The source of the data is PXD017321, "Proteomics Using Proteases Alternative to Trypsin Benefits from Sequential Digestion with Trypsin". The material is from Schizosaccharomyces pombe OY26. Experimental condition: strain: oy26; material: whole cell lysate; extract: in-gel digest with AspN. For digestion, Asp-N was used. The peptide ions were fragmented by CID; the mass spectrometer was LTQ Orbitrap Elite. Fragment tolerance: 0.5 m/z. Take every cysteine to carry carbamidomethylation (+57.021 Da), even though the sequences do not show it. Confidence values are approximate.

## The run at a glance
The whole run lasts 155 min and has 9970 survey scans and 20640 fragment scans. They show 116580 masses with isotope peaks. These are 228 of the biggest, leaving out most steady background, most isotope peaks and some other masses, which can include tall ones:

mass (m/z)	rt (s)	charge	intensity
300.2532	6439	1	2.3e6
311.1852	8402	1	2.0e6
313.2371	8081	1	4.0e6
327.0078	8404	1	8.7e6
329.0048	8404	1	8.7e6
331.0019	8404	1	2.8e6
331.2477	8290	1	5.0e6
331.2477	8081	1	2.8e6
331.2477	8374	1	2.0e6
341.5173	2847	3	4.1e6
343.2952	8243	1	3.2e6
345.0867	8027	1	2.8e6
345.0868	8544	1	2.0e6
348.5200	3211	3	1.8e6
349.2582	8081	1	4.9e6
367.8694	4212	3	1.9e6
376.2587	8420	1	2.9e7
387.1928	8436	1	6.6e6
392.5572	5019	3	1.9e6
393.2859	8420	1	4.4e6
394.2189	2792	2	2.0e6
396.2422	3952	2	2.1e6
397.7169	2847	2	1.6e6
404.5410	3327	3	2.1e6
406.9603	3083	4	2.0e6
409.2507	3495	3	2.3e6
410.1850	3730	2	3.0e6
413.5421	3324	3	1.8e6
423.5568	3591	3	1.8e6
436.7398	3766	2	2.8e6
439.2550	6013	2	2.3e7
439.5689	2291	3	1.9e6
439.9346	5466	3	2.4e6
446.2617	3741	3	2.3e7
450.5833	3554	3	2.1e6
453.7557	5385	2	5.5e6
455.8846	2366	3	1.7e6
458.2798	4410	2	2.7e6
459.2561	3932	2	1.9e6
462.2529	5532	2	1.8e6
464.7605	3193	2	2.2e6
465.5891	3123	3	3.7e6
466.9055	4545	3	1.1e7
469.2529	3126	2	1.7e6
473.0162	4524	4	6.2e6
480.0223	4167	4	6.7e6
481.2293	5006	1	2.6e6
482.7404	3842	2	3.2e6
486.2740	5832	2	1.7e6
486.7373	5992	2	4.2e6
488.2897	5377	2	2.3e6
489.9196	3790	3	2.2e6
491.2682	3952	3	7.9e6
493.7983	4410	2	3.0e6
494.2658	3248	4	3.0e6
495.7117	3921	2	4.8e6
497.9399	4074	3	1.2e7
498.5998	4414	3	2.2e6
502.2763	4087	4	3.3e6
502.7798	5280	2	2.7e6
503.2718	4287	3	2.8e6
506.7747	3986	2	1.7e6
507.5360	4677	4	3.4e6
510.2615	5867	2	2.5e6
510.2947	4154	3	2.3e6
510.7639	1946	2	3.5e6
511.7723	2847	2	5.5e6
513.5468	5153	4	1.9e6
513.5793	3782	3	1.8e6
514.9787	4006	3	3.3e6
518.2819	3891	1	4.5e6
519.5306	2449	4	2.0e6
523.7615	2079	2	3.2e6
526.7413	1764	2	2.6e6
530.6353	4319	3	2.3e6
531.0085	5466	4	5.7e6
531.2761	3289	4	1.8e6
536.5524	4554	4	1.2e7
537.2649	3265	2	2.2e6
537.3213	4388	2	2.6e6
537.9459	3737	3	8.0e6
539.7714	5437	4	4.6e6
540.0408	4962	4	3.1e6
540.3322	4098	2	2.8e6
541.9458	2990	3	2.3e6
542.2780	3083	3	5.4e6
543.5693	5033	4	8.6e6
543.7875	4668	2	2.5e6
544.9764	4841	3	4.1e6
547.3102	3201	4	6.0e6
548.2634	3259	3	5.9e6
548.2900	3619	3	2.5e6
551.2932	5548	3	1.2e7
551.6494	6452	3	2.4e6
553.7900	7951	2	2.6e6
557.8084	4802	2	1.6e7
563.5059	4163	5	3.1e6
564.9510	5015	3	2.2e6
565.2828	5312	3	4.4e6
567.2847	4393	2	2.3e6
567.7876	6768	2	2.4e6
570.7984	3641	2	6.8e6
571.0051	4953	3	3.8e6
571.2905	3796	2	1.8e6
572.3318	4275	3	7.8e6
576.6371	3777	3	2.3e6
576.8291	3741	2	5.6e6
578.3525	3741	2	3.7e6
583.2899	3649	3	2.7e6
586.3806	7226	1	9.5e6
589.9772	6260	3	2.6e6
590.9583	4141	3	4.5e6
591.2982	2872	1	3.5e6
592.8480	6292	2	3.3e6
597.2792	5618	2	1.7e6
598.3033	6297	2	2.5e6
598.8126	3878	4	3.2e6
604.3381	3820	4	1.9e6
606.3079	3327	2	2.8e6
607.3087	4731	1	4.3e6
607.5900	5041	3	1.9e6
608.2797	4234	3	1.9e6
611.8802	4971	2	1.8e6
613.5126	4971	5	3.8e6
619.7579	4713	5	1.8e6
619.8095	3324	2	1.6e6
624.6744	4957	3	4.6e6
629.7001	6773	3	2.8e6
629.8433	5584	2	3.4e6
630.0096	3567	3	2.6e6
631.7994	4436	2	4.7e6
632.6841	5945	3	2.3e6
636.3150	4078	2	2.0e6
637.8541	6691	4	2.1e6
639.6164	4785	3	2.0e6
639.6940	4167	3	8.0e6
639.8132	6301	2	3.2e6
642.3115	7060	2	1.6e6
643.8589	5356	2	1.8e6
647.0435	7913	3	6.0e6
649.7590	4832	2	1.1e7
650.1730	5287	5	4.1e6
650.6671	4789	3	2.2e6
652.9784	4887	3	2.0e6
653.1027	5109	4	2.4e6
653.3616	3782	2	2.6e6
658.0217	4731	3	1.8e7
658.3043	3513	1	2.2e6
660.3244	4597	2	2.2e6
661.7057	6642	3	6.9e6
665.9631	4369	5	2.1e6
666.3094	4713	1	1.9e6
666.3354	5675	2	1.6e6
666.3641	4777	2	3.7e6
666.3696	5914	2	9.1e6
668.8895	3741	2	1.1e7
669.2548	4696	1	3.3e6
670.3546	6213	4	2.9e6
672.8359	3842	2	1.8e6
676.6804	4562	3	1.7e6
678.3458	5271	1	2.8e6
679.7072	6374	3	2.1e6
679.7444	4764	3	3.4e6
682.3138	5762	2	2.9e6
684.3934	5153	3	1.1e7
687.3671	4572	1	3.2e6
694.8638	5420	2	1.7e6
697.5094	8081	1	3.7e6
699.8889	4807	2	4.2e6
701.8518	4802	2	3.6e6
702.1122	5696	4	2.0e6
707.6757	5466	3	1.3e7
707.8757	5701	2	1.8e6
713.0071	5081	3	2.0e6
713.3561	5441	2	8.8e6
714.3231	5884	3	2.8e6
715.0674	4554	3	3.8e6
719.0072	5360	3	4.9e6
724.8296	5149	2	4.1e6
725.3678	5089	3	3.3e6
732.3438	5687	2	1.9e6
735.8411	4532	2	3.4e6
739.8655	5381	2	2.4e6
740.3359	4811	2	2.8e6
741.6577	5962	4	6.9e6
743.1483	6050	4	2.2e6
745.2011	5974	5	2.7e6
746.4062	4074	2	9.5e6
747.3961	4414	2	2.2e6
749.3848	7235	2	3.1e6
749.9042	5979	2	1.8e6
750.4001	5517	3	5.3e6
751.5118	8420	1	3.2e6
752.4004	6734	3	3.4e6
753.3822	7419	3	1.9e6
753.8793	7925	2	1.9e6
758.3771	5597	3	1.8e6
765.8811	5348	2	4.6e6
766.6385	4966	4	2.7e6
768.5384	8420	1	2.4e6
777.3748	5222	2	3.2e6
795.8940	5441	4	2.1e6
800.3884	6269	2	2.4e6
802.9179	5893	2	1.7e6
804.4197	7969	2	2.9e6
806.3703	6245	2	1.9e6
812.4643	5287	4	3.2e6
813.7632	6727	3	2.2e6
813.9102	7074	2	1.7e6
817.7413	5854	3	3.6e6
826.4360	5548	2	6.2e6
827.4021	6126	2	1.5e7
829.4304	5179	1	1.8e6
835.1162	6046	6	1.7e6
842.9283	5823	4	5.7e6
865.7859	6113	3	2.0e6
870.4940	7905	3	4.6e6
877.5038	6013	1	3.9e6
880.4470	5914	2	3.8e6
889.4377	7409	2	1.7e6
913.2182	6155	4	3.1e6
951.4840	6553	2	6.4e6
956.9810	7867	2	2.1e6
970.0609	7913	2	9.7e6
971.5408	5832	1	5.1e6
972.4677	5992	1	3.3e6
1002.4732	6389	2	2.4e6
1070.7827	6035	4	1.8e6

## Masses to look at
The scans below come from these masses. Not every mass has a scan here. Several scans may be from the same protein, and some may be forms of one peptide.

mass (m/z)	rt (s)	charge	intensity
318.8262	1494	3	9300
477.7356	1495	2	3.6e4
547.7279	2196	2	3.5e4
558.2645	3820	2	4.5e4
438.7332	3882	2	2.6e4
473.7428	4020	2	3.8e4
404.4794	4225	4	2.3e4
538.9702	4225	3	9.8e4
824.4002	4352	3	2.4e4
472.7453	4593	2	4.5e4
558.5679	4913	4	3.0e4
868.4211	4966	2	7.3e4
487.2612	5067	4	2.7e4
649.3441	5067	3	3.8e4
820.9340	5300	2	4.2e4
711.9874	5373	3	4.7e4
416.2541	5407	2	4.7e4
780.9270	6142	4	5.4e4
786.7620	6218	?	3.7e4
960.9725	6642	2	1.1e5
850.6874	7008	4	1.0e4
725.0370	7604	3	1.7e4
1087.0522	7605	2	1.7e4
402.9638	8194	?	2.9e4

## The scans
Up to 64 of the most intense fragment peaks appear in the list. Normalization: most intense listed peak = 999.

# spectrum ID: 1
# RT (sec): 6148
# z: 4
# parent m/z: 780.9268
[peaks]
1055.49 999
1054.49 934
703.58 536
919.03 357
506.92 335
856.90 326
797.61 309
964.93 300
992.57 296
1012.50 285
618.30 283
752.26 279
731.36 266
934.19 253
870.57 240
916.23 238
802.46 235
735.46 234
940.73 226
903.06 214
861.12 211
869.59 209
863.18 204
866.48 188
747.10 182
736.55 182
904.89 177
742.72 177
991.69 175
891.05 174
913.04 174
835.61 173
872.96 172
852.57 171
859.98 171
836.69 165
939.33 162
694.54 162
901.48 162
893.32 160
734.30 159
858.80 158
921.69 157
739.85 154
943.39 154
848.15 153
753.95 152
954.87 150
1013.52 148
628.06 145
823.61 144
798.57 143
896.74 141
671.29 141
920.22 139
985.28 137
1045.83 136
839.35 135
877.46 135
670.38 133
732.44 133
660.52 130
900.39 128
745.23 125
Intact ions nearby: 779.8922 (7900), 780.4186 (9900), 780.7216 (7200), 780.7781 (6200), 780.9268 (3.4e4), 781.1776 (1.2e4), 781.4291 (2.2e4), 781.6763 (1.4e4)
Likeliest peptide: DIWVTSKLWCNAHRAGLVPLALEKTLQ via the M+1 peak, 99%
From: Uncharacterized oxidoreductase C8E4.04 (SPBC8E4.04, O42888)
What each peak is:
- 618.30: y5
- 731.36: y6 +L
- 802.46: y7 +A
- 1012.50: y9 +PL
- 506.92: y9^2+
- 823.61: y15^2+
- 916.23: y17^2+ +NA
- 964.93: y25^3+
- 943.39: b8
- 1054.49: b18^2+
- 703.58: b18^3+
- 732.44: y6 isotope
- 1013.52: y9 isotope

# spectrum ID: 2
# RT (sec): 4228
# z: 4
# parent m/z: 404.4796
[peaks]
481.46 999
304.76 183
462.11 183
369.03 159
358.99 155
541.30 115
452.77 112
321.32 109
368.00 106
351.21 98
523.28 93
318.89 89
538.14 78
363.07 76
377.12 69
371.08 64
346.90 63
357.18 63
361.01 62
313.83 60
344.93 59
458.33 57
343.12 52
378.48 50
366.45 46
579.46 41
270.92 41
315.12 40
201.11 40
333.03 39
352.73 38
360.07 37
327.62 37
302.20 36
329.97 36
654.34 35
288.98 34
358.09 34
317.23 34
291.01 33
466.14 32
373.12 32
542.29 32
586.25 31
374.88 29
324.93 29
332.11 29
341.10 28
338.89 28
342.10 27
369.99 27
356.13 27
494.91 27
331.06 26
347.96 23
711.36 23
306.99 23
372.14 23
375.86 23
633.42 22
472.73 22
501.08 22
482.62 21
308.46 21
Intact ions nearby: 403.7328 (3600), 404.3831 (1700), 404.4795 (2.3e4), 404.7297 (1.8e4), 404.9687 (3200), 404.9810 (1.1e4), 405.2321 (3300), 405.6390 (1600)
Likeliest peptide: DKIPSIGLGTWRSGK, 99%
From: Uncharacterized oxidoreductase C8E4.04 (SPBC8E4.04, O42888)
What each peak is:
- 633.42: y5
- 368.00: y6^2+ +T
- 452.77: y8^2+ +LG
- 481.46: y9^2+ +G
- 321.32: y9^3+
- 357.18: b3 +DKI
- 541.30: b5 +PS
- 654.34: b6 +I
- 711.36: b7 +G
- 523.28: b5-18
- 542.29: b5 isotope

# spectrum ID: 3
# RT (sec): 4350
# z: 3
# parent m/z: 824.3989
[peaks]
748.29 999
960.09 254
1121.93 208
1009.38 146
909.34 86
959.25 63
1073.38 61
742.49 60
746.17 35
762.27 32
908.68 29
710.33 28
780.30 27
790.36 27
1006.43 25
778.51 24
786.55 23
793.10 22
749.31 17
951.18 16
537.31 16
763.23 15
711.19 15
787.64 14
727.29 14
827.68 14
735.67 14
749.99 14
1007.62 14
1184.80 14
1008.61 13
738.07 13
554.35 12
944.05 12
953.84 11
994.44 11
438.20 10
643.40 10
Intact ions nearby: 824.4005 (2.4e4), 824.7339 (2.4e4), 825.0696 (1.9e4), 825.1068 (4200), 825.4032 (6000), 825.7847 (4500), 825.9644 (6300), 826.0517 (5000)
Likeliest peptide: DNPQVTYYAGNNKSEFLTNAPK, 99%
From: Methylenetetrahydrofolate reductase 2 (met11, O74927)
What each peak is:
- 1006.43: y9
- 710.33: y13^2+
- 746.17: y14^2+ +A
- 909.34: y16^2+ +YY
- 1009.38: y18^2+ +VT
- 1073.38: y19^2+ +Q
- 1121.93: y20^2+ +P
- 748.29: y20^3+
- 1007.62: y9 isotope

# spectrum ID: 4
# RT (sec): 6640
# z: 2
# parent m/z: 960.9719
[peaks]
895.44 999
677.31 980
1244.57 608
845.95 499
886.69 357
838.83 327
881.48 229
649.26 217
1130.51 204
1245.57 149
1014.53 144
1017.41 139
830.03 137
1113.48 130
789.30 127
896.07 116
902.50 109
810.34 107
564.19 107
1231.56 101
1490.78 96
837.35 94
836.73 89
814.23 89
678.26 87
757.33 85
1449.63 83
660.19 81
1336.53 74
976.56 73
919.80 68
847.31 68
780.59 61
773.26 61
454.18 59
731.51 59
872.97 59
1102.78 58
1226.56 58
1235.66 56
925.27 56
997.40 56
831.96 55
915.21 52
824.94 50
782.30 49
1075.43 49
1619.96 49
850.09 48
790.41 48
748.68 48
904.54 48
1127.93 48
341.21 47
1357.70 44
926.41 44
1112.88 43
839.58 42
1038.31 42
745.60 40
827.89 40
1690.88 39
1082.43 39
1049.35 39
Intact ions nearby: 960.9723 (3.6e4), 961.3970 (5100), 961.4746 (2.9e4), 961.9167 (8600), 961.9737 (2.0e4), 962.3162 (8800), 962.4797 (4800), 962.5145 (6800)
Likeliest peptide: DREYIPNELTCVEAVL, 99%
From: Uncharacterized ABC transporter ATP-binding protein C825.01 (SPCC825.01, Q9USH9)
What each peak is:
- 904.54: y8
- 1244.57: y11 +PNE
- 1357.70: y12 +I
- 564.19: b4
- 677.31: b5 +I
- 1017.41: b8 +PNE
- 1130.51: b9 +L
- 1231.56: b10 +T
- 1490.78: b12 +CV
- 810.34: b13^2+ +E
- 1690.88: b14 +A
- 845.95: b14^2+
- 895.44: b15^2+ +V
- 773.26: y7-18
- 1226.56: y11-18
- 660.19: b5-17
- 757.33: b6-17
- 1113.48: b9-17
- 649.26: a5
- 678.26: b5 isotope
- 1245.57: y11 isotope

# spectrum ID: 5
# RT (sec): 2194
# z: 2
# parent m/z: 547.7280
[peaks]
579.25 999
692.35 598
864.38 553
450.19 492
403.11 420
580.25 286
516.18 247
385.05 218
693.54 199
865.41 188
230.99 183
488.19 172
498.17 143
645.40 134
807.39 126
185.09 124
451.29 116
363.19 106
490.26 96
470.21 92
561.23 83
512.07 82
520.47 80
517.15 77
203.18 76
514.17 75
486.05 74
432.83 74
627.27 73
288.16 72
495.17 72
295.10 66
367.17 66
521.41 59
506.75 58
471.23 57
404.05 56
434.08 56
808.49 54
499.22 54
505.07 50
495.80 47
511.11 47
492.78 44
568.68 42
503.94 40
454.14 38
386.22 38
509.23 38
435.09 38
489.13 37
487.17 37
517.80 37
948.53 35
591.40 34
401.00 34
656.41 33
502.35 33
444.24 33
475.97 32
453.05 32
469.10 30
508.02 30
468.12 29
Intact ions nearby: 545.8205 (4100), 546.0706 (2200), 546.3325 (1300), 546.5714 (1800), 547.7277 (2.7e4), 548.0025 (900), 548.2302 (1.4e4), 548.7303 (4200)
Likeliest peptide: DDGDIESSEK, 99%
From: Uncharacterized ABC transporter ATP-binding protein C825.01 (SPCC825.01, Q9USH9)
What each peak is:
- 363.19: y3 +SEK
- 450.19: y4 +S
- 579.25: y5 +E
- 692.35: y6 +I
- 807.39: y7 +D
- 864.38: y8 +G
- 490.26: y9^2+ +D
- 230.99: b2 +DD
- 288.16: b3 +G
- 403.11: b4 +D
- 516.18: b5 +I
- 561.23: y5-18
- 385.05: b4-18
- 498.17: b5-18
- 627.27: b6-18
- 488.19: a5
- 386.22: b4-18 isotope
- 404.05: b4 isotope
- 451.29: y4 isotope
- 499.22: b5-18 isotope
- 517.15: b5 isotope
- 580.25: y5 isotope
- 693.54: y6 isotope
- 808.49: y7 isotope
- 865.41: y8 isotope

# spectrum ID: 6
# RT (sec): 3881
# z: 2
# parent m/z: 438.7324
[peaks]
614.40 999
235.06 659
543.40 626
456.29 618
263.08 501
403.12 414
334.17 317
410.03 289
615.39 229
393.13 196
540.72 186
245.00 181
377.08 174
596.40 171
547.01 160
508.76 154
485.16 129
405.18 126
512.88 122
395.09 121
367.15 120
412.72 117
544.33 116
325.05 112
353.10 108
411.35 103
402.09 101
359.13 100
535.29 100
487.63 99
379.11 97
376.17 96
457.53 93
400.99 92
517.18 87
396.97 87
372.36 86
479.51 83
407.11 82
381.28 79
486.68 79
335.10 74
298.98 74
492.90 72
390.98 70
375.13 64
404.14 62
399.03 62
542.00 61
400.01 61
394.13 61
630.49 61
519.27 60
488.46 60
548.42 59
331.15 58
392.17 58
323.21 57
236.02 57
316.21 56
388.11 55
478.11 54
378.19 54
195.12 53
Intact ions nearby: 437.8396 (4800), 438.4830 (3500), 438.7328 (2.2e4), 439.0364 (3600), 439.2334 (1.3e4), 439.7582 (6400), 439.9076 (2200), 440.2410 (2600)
Likeliest peptide: DFASPALR, 99%
From: LisH domain-containing protein C1711.05 (SPBC1711.05, Q9P785)
What each peak is:
- 359.13: y3 +ALR
- 456.29: y4 +P
- 543.40: y5 +S
- 614.40: y6 +A
- 381.28: y7^2+ +F
- 263.08: b2 +DF
- 334.17: b3 +A
- 596.40: y6-18
- 316.21: b3-18
- 235.06: a2
- 544.33: y5 isotope
- 615.39: y6 isotope

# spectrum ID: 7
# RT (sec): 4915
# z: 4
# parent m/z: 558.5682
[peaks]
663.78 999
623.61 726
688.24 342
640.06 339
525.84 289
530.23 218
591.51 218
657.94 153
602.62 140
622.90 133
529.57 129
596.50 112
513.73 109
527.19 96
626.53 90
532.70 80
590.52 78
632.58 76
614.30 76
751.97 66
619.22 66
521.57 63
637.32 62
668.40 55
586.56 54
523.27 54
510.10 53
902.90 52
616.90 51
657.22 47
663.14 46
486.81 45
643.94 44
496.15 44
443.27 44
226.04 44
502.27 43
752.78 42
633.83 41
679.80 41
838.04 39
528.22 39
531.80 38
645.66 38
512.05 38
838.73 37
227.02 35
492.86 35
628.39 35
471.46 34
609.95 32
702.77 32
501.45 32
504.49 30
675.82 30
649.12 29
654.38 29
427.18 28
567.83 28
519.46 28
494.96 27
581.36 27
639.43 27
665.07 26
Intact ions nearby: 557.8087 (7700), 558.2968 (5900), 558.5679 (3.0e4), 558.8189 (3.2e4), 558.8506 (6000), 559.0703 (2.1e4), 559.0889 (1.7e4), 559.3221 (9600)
Likeliest peptide: DKALETAKEYGIRNILALRG, 99%
From: Methylenetetrahydrofolate reductase 2 (met11, O74927)
What each peak is:
- 529.57: y5
- 513.73: y9^2+
- 623.61: y11^2+ +YG
- 688.24: y12^2+ +E
- 751.97: y13^2+ +K
- 838.04: y15^2+ +TA
- 640.06: y17^3+ +LE
- 663.78: y18^3+ +A

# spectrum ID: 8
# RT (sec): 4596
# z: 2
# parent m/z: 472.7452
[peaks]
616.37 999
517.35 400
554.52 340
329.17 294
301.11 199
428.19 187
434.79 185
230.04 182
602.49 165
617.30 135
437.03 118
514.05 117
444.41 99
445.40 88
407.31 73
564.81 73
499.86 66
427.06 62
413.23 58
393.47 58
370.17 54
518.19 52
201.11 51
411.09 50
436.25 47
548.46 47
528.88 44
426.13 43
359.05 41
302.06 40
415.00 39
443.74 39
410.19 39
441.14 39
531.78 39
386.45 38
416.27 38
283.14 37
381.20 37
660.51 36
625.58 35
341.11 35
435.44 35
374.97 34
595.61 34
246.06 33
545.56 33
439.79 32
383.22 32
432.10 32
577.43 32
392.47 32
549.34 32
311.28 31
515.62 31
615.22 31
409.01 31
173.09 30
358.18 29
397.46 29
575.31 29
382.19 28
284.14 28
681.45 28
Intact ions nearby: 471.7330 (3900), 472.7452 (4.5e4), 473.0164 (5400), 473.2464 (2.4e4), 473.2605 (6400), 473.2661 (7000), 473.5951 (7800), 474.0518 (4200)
Likeliest peptide: DGGVVFITH, 99%
From: Uncharacterized ABC transporter ATP-binding protein C825.01 (SPCC825.01, Q9USH9)
What each peak is:
- 370.17: y3 +ITH
- 517.35: y4 +F
- 616.37: y5 +V
- 173.09: b2 +DG
- 230.04: b3 +G
- 329.17: b4 +V
- 428.19: b5 +V
- 575.31: b6 +F
- 410.19: b5-18
- 301.11: a4
- 518.19: y4 isotope
- 617.30: y5 isotope

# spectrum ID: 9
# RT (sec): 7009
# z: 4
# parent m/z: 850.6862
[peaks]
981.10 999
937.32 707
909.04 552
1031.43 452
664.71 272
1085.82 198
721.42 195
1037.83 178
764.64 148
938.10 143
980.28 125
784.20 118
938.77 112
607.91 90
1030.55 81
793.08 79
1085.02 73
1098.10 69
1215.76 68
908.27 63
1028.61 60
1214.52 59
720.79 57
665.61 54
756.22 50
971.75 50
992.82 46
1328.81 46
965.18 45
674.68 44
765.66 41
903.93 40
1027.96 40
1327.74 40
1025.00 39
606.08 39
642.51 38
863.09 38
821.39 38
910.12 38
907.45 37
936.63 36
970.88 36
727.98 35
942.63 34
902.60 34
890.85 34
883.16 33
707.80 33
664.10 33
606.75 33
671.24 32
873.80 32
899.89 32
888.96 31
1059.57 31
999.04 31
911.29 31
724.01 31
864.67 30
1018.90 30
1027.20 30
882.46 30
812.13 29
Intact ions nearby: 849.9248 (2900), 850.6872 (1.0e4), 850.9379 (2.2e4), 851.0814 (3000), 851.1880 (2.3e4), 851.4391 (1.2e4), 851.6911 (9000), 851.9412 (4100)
Likeliest peptide: DAYLIHWPFALLSGPEELPRNEKGELIYE, 90%
From: Uncharacterized oxidoreductase C8E4.04 (SPBC8E4.04, O42888)
What each peak is:
- 937.32: y16^2+
- 1214.52: b10
- 607.91: b10^2+
- 1327.74: b11 +L
- 664.71: b11^2+
- 764.64: b13^2+ +LS
- 1030.55: b27^3+
- 784.20: b14-18^2+

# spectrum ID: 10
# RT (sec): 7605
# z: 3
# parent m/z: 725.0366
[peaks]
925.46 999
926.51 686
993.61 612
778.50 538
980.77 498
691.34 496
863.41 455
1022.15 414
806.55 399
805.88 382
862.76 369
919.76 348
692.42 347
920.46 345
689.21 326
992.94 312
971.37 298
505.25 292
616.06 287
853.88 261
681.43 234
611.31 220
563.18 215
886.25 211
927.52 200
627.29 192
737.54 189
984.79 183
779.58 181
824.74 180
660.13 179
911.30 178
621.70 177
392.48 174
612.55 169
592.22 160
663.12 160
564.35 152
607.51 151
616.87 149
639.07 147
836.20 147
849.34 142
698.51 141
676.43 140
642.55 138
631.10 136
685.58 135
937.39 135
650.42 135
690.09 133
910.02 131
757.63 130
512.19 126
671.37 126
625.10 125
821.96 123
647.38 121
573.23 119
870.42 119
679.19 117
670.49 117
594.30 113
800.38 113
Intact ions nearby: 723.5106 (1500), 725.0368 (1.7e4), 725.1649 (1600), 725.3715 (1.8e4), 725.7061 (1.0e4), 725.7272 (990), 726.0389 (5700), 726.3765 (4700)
Likeliest peptide: DVSFNYPGGPTIFSKLNFGL, 99%
From: Uncharacterized ABC transporter ATP-binding protein C825.01 (SPCC825.01, Q9USH9)
What each peak is:
- 691.34: y6
- 778.50: y7 +S
- 925.46: y8 +F
- 647.38: y12^2+
- 863.41: y16^2+
- 937.39: b9
- 698.51: b13^2+
- 919.76: b17^2+
- 992.94: b18^2+ +F
- 563.18: b5 or y5
- 805.88: y15^2+ or b15^2+
- 779.58: y7 isotope
- 926.51: y8 isotope

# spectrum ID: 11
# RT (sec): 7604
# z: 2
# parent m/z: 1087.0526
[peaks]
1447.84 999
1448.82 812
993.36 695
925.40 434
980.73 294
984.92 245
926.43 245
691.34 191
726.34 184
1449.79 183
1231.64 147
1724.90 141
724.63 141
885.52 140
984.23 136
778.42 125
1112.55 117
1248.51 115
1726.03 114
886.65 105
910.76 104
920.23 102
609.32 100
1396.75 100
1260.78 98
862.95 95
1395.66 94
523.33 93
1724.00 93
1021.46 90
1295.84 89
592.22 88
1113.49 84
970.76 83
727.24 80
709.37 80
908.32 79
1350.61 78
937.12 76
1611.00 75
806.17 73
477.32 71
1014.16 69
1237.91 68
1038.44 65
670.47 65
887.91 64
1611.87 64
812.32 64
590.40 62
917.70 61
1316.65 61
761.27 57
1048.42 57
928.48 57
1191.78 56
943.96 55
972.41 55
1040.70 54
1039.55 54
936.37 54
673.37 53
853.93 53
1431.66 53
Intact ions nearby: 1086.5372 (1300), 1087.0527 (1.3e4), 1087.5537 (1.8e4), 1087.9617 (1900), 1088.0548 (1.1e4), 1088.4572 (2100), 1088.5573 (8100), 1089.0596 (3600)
The same neutral mass as scan 10, in a different charge state and at about the same time. Shared peaks include that scan's b18^2+, y6, y7 and y8.
Likeliest peptide: DVSFNYPGGPTIFSKLNFGL, 99%
From: Uncharacterized ABC transporter ATP-binding protein C825.01 (SPCC825.01, Q9USH9)
What each peak is:
- 691.34: y6
- 778.42: y7 +S
- 925.40: y8 +F
- 1038.44: y9 +I
- 1350.61: y13
- 1447.84: y14 +P
- 724.63: y14^2+
- 1724.90: y16 +NY
- 936.37: y17^2+ +F
- 726.34: b6
- 1248.51: b12
- 1395.66: b13 +F
- 1724.00: b16 +SKL
- 993.36: b18^2+ +NF
- 673.37: y6-18
- 761.27: y7-17
- 908.32: y8-17
- 709.37: b6-17
- 920.23: b9-17
- 1231.64: b12-17
- 1021.46: y9-17 or b19^2+
- 727.24: b6 isotope
- 926.43: y8 isotope
- 1039.55: y9 isotope
- 1396.75: b13 isotope
- 1448.82: y14 isotope
- 1726.03: y16 isotope

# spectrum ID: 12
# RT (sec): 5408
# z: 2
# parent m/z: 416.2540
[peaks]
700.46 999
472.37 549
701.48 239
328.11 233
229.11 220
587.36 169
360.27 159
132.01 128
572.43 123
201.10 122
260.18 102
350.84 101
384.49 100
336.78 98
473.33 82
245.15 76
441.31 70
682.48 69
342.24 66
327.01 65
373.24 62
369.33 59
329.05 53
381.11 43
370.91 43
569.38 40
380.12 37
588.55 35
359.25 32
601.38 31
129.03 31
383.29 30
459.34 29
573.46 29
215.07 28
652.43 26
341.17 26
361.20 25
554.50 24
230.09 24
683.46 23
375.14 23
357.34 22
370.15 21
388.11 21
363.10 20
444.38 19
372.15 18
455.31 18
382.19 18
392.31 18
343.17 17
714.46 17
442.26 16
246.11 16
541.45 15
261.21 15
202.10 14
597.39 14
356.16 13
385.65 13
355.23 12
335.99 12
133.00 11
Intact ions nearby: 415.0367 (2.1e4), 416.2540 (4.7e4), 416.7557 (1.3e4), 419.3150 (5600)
Likeliest peptide: MKIVDLI, 85% or KMIVDLI, 10%
From: Methylenetetrahydrofolate reductase 2 (met11, O74927)
What each peak is under the best match:
- 132.01: y1 +I
- 245.15: y2 +L
- 360.27: y3 +D
- 459.34: y4 +V
- 572.43: y5 +I
- 700.46: y6 +K
- 260.18: b2 +MK
- 373.24: b3 +I
- 472.37: b4 +V
- 587.36: b5 +D
- 441.31: y4-18
- 569.38: b5-18
- 350.84: y6^2+ or b6^2+
- 361.20: y3 isotope
- 442.26: y4-18 isotope
- 473.33: b4 isotope
- 573.46: y5 isotope
- 588.55: b5 isotope
- 701.48: y6 isotope

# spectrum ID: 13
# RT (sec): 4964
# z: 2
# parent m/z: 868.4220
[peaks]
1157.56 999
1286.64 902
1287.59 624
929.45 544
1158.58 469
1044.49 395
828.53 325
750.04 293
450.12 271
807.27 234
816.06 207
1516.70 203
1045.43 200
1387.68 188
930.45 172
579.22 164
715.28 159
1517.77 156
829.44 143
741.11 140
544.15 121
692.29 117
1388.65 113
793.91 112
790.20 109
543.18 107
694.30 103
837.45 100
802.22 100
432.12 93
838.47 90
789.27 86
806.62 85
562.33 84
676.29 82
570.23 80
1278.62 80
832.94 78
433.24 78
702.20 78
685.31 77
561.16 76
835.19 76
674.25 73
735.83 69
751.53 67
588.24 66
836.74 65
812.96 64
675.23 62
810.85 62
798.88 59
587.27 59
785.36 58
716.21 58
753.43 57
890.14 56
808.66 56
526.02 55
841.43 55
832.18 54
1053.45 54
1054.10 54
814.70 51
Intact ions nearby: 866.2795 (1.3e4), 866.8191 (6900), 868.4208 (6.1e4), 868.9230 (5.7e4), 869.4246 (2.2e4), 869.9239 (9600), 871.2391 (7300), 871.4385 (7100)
Likeliest peptide: DTIQTRLTDLETENS, 99%
From: Uncharacterized ABC transporter ATP-binding protein C825.01 (SPCC825.01, Q9USH9)
What each peak is:
- 450.12: y4
- 579.22: y5 +E
- 692.29: y6 +L
- 807.27: y7 +D
- 1278.62: y11
- 810.85: y14^2+ +TIQ
- 715.28: b6
- 828.53: b7 +L
- 929.45: b8 +T
- 1044.49: b9 +D
- 1157.56: b10 +L
- 1286.64: b11 +E
- 1387.68: b12 +T
- 694.30: b12^2+
- 1516.70: b13 +E
- 816.06: b14^2+ +N
- 432.12: y4-18
- 561.16: y5-18
- 674.25: y6-18
- 789.27: y7-18
- 790.20: y7-17
- 716.21: b6 isotope
- 829.44: b7 isotope
- 930.45: b8 isotope
- 1045.43: b9 isotope
- 1158.58: b10 isotope
- 1287.59: b11 isotope
- 1517.77: b13 isotope

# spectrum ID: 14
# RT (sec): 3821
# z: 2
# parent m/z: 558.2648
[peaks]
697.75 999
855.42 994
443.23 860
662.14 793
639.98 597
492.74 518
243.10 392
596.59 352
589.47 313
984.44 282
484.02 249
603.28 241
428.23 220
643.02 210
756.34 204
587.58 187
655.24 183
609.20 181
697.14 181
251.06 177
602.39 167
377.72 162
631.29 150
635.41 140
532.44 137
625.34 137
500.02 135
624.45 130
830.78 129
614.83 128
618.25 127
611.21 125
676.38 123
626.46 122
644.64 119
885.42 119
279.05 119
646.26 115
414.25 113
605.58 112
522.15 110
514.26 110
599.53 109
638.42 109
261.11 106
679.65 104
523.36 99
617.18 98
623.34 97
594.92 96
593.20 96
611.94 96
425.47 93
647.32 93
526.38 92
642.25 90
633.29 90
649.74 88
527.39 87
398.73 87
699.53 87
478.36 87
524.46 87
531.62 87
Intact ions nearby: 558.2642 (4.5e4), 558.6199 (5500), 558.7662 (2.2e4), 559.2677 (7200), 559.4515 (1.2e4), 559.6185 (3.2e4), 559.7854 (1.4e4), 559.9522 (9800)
Likeliest peptide: DDPDKNAVEL, 99%
From: Uncharacterized ABC transporter ATP-binding protein C825.01 (SPCC825.01, Q9USH9)
What each peak is:
- 261.11: y2 +EL
- 885.42: y8
- 443.23: b4
- 756.34: b7 +KNA
- 855.42: b8 +V
- 984.44: b9 +E
- 492.74: b9^2+

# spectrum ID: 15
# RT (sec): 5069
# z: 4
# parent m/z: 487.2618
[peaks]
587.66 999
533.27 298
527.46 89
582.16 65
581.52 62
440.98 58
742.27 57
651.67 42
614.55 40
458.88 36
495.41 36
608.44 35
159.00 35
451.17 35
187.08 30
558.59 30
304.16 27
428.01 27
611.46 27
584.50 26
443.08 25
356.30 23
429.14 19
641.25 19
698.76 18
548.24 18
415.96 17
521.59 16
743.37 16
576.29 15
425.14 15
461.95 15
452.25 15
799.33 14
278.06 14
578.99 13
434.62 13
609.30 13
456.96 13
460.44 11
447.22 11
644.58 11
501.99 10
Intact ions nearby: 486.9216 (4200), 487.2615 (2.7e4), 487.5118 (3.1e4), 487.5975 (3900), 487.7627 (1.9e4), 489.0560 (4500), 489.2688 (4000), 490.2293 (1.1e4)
Likeliest peptide: DAYNSDISKLIEHKTLV, 95%
From: Uncharacterized oxidoreductase C8E4.04 (SPBC8E4.04, O42888)
What each peak is:
- 584.50: y10^2+
- 742.27: y13^2+ +SDI
- 587.66: y15^3+ +YN
- 187.08: b2 +DA
- 159.00: a2
- 527.46: y14-17^3+ or y14-18^3+
- 533.27: b5-18 or y14^3+

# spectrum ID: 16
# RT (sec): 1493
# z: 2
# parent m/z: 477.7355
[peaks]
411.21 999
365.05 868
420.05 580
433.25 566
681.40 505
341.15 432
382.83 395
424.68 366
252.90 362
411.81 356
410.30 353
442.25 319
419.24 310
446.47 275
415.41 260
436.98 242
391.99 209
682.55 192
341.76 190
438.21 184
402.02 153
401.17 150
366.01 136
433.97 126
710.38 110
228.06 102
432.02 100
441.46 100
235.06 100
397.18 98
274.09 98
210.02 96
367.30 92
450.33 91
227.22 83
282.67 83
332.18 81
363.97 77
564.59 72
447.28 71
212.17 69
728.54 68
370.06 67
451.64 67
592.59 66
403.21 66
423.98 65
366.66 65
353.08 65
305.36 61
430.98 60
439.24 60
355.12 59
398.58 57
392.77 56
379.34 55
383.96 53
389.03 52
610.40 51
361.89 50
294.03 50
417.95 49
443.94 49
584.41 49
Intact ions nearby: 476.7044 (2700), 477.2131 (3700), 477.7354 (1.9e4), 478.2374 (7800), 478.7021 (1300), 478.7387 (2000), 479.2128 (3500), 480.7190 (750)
Likeliest peptide: DGTPKQTHA, 98%
From: Uncharacterized oxidoreductase C8E4.04 (SPBC8E4.04, O42888)
What each peak is:
- 227.22: y2 +HA
- 584.41: y5 +KQT
- 681.40: y6 +P
- 341.15: y6^2+
- 391.99: y7^2+ +T
- 274.09: b3 +DGT
- 728.54: b7
- 433.25: b8^2+ +H
- 353.08: b4-18
- 610.40: b6-17
- 710.38: b7-18
- 682.55: y6 isotope

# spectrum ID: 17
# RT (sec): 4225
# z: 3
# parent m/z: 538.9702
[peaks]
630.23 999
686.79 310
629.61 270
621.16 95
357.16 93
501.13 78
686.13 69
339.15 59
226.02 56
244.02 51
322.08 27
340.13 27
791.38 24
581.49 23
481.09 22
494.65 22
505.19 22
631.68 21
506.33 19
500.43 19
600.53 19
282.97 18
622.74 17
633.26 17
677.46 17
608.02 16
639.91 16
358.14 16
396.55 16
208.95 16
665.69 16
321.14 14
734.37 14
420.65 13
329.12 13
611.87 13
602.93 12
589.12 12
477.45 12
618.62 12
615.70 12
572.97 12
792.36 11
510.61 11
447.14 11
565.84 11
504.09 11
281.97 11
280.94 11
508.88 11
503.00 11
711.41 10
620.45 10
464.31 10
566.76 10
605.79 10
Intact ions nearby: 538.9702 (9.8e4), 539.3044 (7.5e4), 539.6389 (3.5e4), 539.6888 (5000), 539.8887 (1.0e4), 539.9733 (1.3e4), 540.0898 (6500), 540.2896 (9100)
Likeliest peptide: DKIPSIGLGTWRSGK, 99%
From: Uncharacterized oxidoreductase C8E4.04 (SPBC8E4.04, O42888)
What each peak is:
- 791.38: y7
- 481.09: y9^2+ +GL
- 581.49: y11^2+ +SI
- 630.23: y12^2+ +P
- 686.79: y13^2+ +I
- 244.02: b2 +DK
- 357.16: b3 +I
- 226.02: b2-18
- 339.15: b3-18
- 621.16: y12-18^2+ or y12-17^2+
- 358.14: b3 isotope
- 792.36: y7 isotope

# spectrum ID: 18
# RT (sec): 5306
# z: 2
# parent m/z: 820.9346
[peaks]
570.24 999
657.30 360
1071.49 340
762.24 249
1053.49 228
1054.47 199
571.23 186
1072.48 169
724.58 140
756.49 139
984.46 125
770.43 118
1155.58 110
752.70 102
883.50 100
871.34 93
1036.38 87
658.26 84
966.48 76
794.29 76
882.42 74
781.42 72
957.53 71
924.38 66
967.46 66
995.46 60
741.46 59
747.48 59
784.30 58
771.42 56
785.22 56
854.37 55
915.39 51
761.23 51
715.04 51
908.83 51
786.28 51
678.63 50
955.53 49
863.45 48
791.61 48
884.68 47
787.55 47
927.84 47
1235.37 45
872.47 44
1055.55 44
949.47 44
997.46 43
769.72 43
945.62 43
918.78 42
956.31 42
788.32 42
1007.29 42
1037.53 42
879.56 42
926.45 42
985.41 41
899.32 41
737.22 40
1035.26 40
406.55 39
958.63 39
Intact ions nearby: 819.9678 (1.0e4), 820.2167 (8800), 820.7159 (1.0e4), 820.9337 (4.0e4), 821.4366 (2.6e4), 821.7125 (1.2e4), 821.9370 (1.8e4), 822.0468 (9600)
Likeliest peptide: DGITVTGNLLSPPNSR, 99%
From: Uncharacterized ABC transporter ATP-binding protein C825.01 (SPCC825.01, Q9USH9)
What each peak is:
- 570.24: y5
- 657.30: y6 +S
- 770.43: y7 +L
- 883.50: y8 +L
- 997.46: y9 +N
- 1155.58: y11 +TG
- 871.34: b9
- 984.46: b10 +L
- 1071.49: b11 +S
- 854.37: b9-17
- 966.48: b10-18
- 1053.49: b11-18
- 571.23: y5 isotope
- 658.26: y6 isotope
- 771.42: y7 isotope
- 872.47: b9 isotope
- 884.68: y8 isotope
- 985.41: b10 isotope
- 1072.48: b11 isotope

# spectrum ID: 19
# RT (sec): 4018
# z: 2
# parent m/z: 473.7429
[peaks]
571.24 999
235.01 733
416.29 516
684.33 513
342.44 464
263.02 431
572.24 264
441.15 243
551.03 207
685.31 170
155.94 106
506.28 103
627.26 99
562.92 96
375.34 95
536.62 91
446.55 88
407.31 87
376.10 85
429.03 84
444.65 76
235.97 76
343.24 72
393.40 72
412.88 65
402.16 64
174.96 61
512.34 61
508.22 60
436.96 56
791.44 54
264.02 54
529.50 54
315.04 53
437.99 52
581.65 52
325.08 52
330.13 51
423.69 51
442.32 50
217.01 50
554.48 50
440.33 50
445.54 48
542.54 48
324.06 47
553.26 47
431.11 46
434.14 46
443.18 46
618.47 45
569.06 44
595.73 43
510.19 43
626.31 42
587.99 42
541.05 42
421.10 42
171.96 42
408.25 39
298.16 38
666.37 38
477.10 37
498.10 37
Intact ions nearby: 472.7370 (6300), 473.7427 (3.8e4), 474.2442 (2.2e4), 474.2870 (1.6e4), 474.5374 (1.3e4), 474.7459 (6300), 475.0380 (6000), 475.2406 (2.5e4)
Likeliest peptide: DFITKWH, 95%
From: Methylenetetrahydrofolate reductase 2 (met11, O74927)
What each peak is:
- 155.94: y1 +H
- 571.24: y4 +TKW
- 684.33: y5 +I
- 342.44: y5^2+
- 416.29: y6^2+ +F
- 263.02: b2 +DF
- 376.10: b3 +I
- 477.10: b4 +T
- 791.44: b6 +KW
- 324.06: y2-18
- 553.26: y4-18
- 666.37: y5-18
- 407.31: y6-18^2+
- 235.01: a2
- 572.24: y4 isotope
- 685.31: y5 isotope

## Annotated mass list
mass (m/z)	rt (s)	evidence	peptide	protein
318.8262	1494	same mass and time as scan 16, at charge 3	DGTPKQTHA	SPBC8E4.04
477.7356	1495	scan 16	DGTPKQTHA	SPBC8E4.04
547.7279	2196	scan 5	DDGDIESSEK	SPCC825.01
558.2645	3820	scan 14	DDPDKNAVEL	SPCC825.01
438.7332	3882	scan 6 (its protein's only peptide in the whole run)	DFASPALR	SPBC1711.05 (rests on one peptide)
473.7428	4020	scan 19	DFITKWH	met11
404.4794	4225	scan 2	DKIPSIGLGTWRSGK	SPBC8E4.04
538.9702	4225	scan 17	DKIPSIGLGTWRSGK	SPBC8E4.04
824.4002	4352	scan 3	DNPQVTYYAGNNKSEFLTNAPK	met11
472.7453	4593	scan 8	DGGVVFITH	SPCC825.01
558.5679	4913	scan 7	DKALETAKEYGIRNILALRG	met11
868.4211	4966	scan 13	DTIQTRLTDLETENS	SPCC825.01
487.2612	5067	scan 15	DAYNSDISKLIEHKTLV	SPBC8E4.04
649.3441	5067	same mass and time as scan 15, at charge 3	DAYNSDISKLIEHKTLV	SPBC8E4.04
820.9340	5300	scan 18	DGITVTGNLLSPPNSR	SPCC825.01
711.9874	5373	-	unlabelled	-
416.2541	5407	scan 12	MKIVDLI	met11
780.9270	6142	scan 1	DIWVTSKLWCNAHRAGLVPLALEKTLQ via the M+1 peak	SPBC8E4.04
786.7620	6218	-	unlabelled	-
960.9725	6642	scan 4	DREYIPNELTCVEAVL	SPCC825.01
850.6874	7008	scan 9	DAYLIHWPFALLSGPEELPRNEKGELIYE	SPBC8E4.04
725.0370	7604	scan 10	DVSFNYPGGPTIFSKLNFGL	SPCC825.01
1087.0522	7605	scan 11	DVSFNYPGGPTIFSKLNFGL	SPCC825.01
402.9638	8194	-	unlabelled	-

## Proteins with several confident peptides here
- Scans 1, 2, 9, 15, 16 and 17: 5 peptides of Uncharacterized oxidoreductase C8E4.04 (SPBC8E4.04, O42888). These scans cover residues 21-35, 78-104, 112-140, 222-238 and 317-325 of its 325 residues.
- Scans 3, 7, 12 and 19: 4 peptides of Methylenetetrahydrofolate reductase 2 (met11, O74927). These scans cover residues 1-7, 93-112 and 527-555 of its 641 residues.
- Scans 4, 5, 8, 10, 11, 13, 14 and 18: 7 peptides of Uncharacterized ABC transporter ATP-binding protein C825.01 (SPCC825.01, Q9USH9). These scans cover residues 167-176, 259-274, 338-353, 372-396, 598-617 and 759-767 of its 822 residues.